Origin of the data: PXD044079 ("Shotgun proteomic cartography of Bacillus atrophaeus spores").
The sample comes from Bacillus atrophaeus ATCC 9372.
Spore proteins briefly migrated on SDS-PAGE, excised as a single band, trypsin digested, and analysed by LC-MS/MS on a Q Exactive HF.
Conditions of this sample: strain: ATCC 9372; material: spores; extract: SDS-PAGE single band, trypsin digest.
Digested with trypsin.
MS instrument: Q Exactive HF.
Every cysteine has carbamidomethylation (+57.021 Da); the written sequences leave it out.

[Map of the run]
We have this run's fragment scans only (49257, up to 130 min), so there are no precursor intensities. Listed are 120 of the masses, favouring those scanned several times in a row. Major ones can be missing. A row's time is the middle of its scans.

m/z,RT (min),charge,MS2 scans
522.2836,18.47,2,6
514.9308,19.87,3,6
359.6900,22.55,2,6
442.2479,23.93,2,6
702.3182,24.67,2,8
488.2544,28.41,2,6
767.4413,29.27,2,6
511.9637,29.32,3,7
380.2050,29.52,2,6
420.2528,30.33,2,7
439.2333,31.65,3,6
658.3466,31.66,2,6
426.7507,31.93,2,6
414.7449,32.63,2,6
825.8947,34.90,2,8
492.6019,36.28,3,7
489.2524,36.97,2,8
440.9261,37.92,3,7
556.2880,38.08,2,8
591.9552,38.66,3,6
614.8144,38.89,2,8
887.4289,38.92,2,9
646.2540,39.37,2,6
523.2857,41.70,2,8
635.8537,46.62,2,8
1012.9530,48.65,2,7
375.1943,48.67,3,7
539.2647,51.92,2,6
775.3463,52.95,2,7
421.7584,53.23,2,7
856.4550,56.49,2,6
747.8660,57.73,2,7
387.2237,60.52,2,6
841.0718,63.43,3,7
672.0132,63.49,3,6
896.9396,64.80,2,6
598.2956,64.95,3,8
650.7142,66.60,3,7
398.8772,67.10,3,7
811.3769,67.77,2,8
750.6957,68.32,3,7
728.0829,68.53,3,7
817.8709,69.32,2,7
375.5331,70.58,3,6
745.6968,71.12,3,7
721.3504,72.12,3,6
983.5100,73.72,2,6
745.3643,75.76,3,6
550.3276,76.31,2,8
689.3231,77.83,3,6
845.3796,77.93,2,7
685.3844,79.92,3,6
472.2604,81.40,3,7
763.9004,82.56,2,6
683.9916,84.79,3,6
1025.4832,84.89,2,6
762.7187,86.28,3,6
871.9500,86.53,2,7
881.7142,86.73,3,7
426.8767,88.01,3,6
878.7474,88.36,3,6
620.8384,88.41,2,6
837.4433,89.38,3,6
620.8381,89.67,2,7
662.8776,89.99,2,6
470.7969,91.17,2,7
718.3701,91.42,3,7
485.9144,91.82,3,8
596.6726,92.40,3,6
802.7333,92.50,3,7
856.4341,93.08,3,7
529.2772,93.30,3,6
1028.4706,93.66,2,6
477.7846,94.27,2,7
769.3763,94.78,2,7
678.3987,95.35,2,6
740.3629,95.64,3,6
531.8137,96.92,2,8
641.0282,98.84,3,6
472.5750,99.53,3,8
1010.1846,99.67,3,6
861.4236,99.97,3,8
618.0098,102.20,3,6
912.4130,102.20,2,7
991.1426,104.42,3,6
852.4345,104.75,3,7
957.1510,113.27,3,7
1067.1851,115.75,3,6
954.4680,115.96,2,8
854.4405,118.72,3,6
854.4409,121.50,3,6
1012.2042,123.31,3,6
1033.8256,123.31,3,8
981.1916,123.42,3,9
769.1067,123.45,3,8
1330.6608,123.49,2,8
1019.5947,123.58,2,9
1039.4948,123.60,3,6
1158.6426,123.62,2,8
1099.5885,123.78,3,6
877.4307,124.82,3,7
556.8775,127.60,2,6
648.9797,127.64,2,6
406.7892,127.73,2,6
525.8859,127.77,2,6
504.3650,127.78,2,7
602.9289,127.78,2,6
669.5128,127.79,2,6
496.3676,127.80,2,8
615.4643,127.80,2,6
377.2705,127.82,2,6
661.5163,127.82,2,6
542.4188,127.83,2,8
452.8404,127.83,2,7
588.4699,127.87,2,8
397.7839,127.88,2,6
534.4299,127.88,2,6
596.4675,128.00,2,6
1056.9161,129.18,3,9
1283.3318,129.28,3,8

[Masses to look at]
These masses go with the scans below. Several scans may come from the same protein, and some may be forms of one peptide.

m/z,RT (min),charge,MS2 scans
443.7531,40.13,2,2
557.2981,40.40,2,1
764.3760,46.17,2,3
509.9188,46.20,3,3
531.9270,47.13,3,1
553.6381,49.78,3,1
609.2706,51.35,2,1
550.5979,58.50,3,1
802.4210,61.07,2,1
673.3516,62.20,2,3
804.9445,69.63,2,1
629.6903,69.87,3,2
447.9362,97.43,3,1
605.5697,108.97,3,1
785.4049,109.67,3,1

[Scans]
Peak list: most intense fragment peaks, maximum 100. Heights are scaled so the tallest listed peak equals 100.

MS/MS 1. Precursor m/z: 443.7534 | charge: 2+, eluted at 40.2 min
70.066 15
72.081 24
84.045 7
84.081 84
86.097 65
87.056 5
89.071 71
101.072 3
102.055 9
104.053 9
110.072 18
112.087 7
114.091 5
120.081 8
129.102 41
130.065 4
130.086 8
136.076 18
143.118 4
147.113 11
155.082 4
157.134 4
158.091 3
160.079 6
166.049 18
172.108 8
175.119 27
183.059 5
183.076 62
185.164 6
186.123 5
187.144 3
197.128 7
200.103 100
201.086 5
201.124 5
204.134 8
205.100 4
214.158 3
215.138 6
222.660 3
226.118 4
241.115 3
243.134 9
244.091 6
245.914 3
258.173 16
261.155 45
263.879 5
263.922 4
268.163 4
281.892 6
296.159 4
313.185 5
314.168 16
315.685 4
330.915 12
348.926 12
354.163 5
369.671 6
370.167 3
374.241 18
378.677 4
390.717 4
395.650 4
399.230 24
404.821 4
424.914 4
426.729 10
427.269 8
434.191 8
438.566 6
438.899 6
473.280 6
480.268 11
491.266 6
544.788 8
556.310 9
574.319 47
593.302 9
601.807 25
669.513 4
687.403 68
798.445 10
Annotation: 147.113: y1 +K | 204.134: y2 +G | 261.155: y3 +G | 374.241: y4 +L | 574.319: y6 +EA | 687.403: y7 +I | 200.103: b2 +AQ | 313.185: b3 +I | 129.102: y1-H2O | 130.086: y1-NH3 | 186.123: y2-H2O | 556.310: y6-H2O | 399.230: y8-H2O++ | 183.076: b2-NH3 | 296.159: b3-NH3 | 172.108: a2 | 201.086: int(EA) | 215.138: int(IE-CO) | 243.134: int(IE) | 314.168: int(IEA) | 84.045: Imm-E-H2O | 84.081: Imm-K-NH3 | 86.097: Imm-L/I | 101.072: Imm-Q | 102.055: Imm-E
Peptide: AQIEALGGK
Est. probability: 0.99

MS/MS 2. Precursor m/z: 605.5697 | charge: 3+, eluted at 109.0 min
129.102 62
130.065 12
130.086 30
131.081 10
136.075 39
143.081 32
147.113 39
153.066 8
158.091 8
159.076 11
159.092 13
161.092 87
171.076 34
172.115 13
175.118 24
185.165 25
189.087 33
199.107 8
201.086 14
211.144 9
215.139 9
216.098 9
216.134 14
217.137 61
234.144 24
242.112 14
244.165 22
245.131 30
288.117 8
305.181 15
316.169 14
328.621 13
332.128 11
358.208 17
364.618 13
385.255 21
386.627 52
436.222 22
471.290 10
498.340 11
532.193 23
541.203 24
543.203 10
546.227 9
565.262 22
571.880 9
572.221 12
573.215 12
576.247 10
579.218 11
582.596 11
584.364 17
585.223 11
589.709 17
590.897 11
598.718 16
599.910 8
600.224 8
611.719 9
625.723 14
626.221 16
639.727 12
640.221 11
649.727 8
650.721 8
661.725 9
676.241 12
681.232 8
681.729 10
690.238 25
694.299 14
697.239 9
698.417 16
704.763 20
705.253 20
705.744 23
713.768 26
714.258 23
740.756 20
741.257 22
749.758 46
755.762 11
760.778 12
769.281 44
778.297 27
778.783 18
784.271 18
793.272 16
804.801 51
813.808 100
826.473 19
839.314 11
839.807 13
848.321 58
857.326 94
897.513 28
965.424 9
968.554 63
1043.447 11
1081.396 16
Annotation: -
Peptide: none found

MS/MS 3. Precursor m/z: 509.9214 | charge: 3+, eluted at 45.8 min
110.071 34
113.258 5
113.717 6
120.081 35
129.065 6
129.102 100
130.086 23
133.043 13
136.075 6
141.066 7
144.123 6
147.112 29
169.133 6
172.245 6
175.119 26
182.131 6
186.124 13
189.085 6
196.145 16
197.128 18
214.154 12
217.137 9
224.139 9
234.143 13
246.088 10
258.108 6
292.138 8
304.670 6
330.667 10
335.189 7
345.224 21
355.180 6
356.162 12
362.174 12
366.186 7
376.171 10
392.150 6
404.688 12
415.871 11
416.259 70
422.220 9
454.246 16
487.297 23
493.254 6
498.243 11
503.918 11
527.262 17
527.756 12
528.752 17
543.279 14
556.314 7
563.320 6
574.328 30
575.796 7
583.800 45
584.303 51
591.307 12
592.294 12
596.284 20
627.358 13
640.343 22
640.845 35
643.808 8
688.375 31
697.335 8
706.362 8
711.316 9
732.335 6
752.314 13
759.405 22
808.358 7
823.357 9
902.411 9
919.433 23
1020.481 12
Annotation: 175.119: y1 +R | 345.224: y3 +GL | 416.259: y4 +A | 487.297: y5 +A | 574.328: y6 +S | 688.375: y7 +N | 759.405: y8 +A | 919.433: y9 +C | 528.752: y10++ +H | 643.808: y12++ +MV | 556.314: y6-H2O | 902.411: y9-NH3 | 224.139: b2-H2O | 355.180: b3-H2O | 356.162: b3-NH3 | 454.246: b4-H2O | 591.307: b5-H2O | 592.294: b5-NH3 | 752.314: b6-NH3 | 376.171: b6-H2O++ | 823.357: b7-NH3 | 214.154: a2 | 503.918: p-H2O+++ | 110.071: Imm-H | 133.043: Imm-C(cam)
Peptide: QLMVHCANSAAGLR
Est. probability: 0.99

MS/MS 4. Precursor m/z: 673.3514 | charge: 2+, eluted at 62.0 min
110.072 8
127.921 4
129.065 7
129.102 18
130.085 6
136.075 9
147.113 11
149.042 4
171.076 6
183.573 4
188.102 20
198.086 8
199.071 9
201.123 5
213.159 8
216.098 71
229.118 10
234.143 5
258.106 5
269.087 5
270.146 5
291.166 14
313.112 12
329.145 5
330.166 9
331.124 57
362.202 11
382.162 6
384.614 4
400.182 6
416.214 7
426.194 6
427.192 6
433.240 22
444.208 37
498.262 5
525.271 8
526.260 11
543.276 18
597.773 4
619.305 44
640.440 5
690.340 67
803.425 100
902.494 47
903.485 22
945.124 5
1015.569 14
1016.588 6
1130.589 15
Annotation: 147.113: y1 +K | 234.143: y2 +S | 291.166: y3 +G | 362.202: y4 +A | 433.240: y5 +A | 619.305: y7 +GE | 690.340: y8 +A | 803.425: y9 +I | 902.494: y10 +V | 1015.569: y11 +L | 216.098: b2 +NT | 331.124: b3 +D | 444.208: b4 +L | 543.276: b5 +V | 129.102: y1-H2O | 130.085: y1-NH3 | 416.214: y5-NH3 | 198.086: b2-H2O | 199.071: b2-NH3 | 313.112: b3-H2O | 426.194: b4-H2O | 525.271: b5-H2O | 188.102: a2 | 129.065: int(AG) | 201.123: int(DL-CO) | 213.159: int(LV) | 229.118: int(DL) | 258.106: int(AGE) | 329.145: int(AGEA) | 330.166: int(TDL)
Peptide: NTDLVIAGEAAGSK
Est. probability: 0.99

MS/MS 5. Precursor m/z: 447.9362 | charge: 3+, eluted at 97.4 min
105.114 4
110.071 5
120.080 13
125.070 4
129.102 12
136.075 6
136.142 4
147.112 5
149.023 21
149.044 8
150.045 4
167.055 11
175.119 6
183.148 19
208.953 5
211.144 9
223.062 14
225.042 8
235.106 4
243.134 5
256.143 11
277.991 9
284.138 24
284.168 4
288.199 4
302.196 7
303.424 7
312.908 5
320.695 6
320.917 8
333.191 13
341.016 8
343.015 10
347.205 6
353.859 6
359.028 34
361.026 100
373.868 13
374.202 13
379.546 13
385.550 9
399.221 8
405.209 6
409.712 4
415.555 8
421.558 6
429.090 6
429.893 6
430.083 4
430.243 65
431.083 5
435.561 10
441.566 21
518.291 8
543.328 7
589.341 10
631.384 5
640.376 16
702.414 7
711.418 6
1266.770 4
Annotation: 147.112: y1 +K | 333.191: y2 +W | 430.243: y3 +P | 543.328: y4 +L | 640.376: y5 +P | 320.695: y5++ | 711.418: y6 +A | 405.209: b3 +FKE | 518.291: b4 +L | 631.384: b5 +I | 702.414: b6 +A | 129.102: y1-H2O | 589.341: b10-H2O++ | 120.080: Imm-F
Peptide: FKELIAPLPWK
Est. probability: 0.99

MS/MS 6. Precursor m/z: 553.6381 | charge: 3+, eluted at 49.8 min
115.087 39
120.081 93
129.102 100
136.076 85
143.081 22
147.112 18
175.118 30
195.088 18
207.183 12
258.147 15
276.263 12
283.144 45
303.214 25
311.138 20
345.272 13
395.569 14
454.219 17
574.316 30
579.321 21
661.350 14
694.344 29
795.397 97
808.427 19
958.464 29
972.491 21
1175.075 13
Annotation: -
Peptide: no confident match

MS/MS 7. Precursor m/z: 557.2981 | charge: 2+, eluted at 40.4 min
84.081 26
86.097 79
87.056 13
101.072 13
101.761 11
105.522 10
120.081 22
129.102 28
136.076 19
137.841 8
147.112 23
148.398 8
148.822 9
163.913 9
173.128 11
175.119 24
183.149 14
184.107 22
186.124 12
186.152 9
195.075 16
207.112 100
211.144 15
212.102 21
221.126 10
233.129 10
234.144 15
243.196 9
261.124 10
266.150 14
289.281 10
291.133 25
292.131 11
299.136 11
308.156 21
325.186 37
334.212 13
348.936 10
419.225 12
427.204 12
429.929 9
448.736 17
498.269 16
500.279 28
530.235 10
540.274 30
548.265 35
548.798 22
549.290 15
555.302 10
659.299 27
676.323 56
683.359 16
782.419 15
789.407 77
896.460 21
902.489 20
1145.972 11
Annotation: 147.112: y1 +K | 234.144: y2 +S | 419.225: y4 +NA | 548.265: y5 +E | 676.323: y6 +Q | 789.407: y7 +L | 902.489: y8 +L | 500.279: y9++ +P | 212.102: b2 +NP | 325.186: b3 +L | 129.102: y1-H2O | 659.299: y6-NH3 | 195.075: b2-NH3 | 308.156: b3-NH3 | 87.056: a1 | 184.107: a2 | 183.149: int(PL-CO) | 211.144: int(PL) | 84.081: Imm-K-NH3 | 86.097: Imm-L/I | 101.072: Imm-Q
Peptide: NPLLQENASK
Est. probability: 0.99

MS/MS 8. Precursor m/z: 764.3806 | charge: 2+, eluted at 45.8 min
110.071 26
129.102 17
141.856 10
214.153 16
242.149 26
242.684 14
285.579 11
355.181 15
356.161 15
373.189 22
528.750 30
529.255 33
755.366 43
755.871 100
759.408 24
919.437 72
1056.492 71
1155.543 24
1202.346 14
Same neutral mass as scan 3, in a different charge state and at about the same time. Shared peaks include that scan's y8, y9 and y10++.
Annotation: 759.408: y8 | 919.437: y9 +C | 1056.492: y10 +H | 528.750: y10++ | 242.149: b2 +QL | 373.189: b3 +M | 355.181: b3-H2O | 356.161: b3-NH3 | 214.153: a2 | 755.366: p-H2O++ | 110.071: Imm-H | 529.255: y10++ iso1
Peptide: QLMVHCANSAAGLR
Est. probability: 0.90

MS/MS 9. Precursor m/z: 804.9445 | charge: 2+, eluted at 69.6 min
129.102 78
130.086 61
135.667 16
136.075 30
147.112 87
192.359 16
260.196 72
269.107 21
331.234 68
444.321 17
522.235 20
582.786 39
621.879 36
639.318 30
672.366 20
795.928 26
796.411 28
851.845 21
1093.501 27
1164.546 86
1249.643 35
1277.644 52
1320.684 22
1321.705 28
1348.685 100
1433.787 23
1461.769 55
Annotation: -
Peptide: no confident match

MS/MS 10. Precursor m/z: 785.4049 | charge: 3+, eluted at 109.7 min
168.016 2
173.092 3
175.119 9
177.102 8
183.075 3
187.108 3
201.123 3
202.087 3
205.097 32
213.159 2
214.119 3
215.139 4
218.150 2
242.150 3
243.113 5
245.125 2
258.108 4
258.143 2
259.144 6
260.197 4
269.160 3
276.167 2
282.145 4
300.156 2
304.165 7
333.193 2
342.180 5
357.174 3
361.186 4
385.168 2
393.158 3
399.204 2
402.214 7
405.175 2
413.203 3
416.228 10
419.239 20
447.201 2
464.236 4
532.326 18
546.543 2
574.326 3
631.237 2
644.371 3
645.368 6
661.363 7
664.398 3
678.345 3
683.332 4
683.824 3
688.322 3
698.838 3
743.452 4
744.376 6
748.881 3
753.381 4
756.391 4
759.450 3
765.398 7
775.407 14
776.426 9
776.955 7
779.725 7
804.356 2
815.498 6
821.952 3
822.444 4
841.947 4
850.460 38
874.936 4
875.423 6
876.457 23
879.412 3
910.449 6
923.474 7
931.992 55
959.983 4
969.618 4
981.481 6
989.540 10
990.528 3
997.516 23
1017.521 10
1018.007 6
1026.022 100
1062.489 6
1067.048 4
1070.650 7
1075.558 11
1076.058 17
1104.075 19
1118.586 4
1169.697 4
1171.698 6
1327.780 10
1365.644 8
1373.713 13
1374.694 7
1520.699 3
Annotation: 175.119: y1 +R | 419.239: y3 +PF | 532.326: y4 +I | 661.363: y5 +E | 775.407: y6 +N | 876.457: y7 +T | 989.540: y8 +I | 1118.586: y9 +E | 1373.713: y12 +PSA | 765.398: y13++ +R | 821.952: y14++ +L | 850.460: y15++ +G | 931.992: y16++ +Y | 997.516: y17++ +M | 1026.022: y18++ +G | 1075.558: y19++ +V | 1104.075: y20++ +G | 205.097: b2 +FG | 304.165: b3 +V | 361.186: b4 +G | 1365.644: b13 | 683.332: b13++ | 402.214: y3-NH3 | 678.345: y12-H2O++ | 756.391: y13-H2O++ | 841.947: y15-NH3++ | 923.474: y16-NH3++ | 1017.521: y18-NH3++ | 1067.048: y19-NH3++ | 959.983: b18-NH3++ | 177.102: a2 | 276.167: a3 | 333.193: a4 | 779.725: p-NH3+++ | 214.119: int(GVG) | 215.139: int(IT) | 357.174: int(NEI) | 1076.058: y19++ iso1
Peptide: FGVGMYGLRPSAEITNEIPFR
Est. probability: 0.99

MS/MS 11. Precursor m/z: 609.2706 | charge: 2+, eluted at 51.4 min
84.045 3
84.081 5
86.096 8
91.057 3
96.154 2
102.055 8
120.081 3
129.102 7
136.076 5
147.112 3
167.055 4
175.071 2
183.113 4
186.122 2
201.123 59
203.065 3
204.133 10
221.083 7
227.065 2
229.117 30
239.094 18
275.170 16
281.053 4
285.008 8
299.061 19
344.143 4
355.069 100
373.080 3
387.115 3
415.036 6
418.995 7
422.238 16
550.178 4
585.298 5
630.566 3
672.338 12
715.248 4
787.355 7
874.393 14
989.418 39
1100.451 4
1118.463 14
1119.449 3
Annotation: 147.112: y1 +K | 204.133: y2 +G | 275.170: y3 +A | 422.238: y4 +F | 585.298: y5 +Y | 672.338: y6 +S | 787.355: y7 +D | 874.393: y8 +S | 989.418: y9 +D | 1118.463: y10 +E | 229.117: b2 +VE | 344.143: b3 +D | 129.102: y1-H2O | 186.122: y2-H2O | 1100.451: y10-H2O | 201.123: a2 | 175.071: int(DS-CO) | 203.065: int(DS) | 84.045: Imm-E-H2O | 84.081: Imm-K-NH3 | 102.055: Imm-E | 120.081: Imm-F | 136.076: Imm-Y
Peptide: VEDSDSYFAGK
Est. probability: 0.99

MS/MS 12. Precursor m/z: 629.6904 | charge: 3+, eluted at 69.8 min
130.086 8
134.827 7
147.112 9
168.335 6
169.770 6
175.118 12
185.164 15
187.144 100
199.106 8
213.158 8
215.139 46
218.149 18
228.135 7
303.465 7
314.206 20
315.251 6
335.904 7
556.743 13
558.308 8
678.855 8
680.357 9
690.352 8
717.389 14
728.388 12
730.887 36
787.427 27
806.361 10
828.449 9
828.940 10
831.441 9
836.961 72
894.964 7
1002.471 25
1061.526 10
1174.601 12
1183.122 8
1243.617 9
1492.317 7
Annotation: 147.112: y1 +K | 218.149: y2 +A | 690.352: y6 | 1061.526: y9 +EEL | 1174.601: y10 +L | 680.357: y12++ +GK | 730.887: y13++ +T | 787.427: y14++ +L | 836.961: y15++ +V | 558.308: y15+++ | 215.139: b2 +TI | 314.206: b3 +V | 130.086: y1-NH3 | 828.449: y15-NH3++ | 187.144: a2 | 185.164: int(IV-CO) | 213.158: int(IV)
Peptide: TIVLTGKLEELSRNDAK
Est. probability: 0.99

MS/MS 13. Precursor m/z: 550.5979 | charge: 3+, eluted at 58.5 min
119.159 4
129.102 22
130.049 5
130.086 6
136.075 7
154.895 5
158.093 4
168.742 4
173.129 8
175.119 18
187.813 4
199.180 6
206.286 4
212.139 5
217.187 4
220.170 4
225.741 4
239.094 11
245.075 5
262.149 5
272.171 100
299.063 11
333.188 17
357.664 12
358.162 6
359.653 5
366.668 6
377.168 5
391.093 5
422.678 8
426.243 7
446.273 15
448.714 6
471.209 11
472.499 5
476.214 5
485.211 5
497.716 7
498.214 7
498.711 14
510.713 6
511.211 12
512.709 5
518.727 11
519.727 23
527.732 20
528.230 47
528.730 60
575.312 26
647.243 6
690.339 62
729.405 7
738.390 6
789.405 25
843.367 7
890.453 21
Annotation: 175.119: y1 +R | 262.149: y2 +S | 333.188: y3 +A | 446.273: y4 +I | 575.312: y5 +E | 690.339: y6 +D | 789.405: y7 +V | 890.453: y8 +T | 647.243: b5 | 158.093: y1-NH3 | 843.367: b7-H2O | 422.678: b7-NH3++ | 358.162: int(DEI) | 391.093: int(DDC)
Peptide: QKDDCITVDEIASR
Est. probability: 0.99

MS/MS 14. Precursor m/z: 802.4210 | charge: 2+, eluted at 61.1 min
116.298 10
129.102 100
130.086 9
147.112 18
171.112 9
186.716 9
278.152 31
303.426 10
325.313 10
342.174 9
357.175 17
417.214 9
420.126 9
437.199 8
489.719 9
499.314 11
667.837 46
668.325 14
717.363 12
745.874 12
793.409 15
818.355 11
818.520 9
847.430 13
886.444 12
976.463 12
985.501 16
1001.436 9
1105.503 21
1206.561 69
Annotation: 147.112: y1 +K | 278.152: y2 +M | 847.430: y7 | 976.463: y8 +E | 1105.503: y9 +E | 1206.561: y10 +T | 667.837: y11++ +K | 717.363: y12++ +V | 745.874: y13++ +G | 171.112: b2 +LG | 499.314: b5 +VKT | 886.444: b8 +EEE | 985.501: b9 +V | 129.102: y1-H2O | 130.086: y1-NH3 | 793.409: p-H2O++ | 342.174: int(VQN) | 357.175: int(EVQ)
Peptide: LGVKTEEEVQNVMK
Est. probability: 0.99

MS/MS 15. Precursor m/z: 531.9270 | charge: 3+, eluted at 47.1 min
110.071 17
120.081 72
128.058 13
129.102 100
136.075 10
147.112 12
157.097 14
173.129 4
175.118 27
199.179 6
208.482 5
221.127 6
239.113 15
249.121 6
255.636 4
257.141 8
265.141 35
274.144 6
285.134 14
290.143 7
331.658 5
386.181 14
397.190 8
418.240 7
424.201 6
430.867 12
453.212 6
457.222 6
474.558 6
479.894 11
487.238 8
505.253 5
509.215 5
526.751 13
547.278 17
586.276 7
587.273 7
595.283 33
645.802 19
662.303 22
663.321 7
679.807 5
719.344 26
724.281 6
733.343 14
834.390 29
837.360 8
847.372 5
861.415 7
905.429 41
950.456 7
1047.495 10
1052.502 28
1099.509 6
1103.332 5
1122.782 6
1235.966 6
Annotation: 175.118: y1 +R | 290.143: y2 +D | 418.240: y3 +K | 547.278: y4 +E | 274.144: y4++ | 662.303: y5 +D | 331.658: y5++ | 733.343: y6 +A | 834.390: y7 +T | 905.429: y8 +A | 453.212: y8++ | 1052.502: y9 +F | 526.751: y9++ | 595.283: y10++ +H | 645.802: y11++ +T | 719.344: y12++ +F | 479.894: y12+++ | 157.097: b2 +GV | 861.415: b8 | 1047.495: b10 +AD | 265.141: y4-H2O++ | 586.276: y10-H2O++ | 129.102: a2 | 221.127: int(FT-CO) | 239.113: int(TH) | 249.121: int(FT) | 257.141: int(HF-CO) | 285.134: int(HF) | 386.181: int(FTH) | 110.071: Imm-H | 120.081: Imm-F
Peptide: GVFTHFATADEKDR
Est. probability: 0.99

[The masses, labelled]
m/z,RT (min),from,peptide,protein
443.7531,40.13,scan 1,AQIEALGGK,ligA
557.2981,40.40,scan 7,NPLLQENASK,Alanine racemase (A0ABN3ZN09)
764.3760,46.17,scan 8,QLMVHCANSAAGLR,Alanine racemase (A0ABN3ZN09)
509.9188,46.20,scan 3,QLMVHCANSAAGLR,Alanine racemase (A0ABN3ZN09)
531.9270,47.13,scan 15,GVFTHFATADEKDR,Alanine racemase (A0ABN3ZN09)
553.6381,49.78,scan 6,unknown,-
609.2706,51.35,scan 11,VEDSDSYFAGK,ligA
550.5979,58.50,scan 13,QKDDCITVDEIASR,Alanine racemase (A0ABN3ZN09)
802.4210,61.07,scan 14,LGVKTEEEVQNVMK,Alanine racemase (A0ABN3ZN09)
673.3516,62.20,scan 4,NTDLVIAGEAAGSK,ligA
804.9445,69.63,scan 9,unknown,-
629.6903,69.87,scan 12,TIVLTGKLEELSRNDAK,ligA
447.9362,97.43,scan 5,FKELIAPLPWK,Alanine racemase (A0ABN3ZN09)
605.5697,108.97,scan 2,unknown,-
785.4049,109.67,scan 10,FGVGMYGLRPSAEITNEIPFR,Alanine racemase (A0ABN3ZN09)

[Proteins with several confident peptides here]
- Scans 1, 4, 11 and 12: 4 peptides of DNA ligase (ligA, A0ABN3Z7M8). These scans cover residues 588-624 and 632-645 of its 668 residues.
- Scans 3, 5, 7, 8, 10, 13, 14 and 15: 7 peptides of Alanine racemase (BATR1942_21060, A0ABN3ZN09). These scans cover residues 138-151, 163-176, 186-210, 221-241, 336-349 and 380-389 of its 389 residues.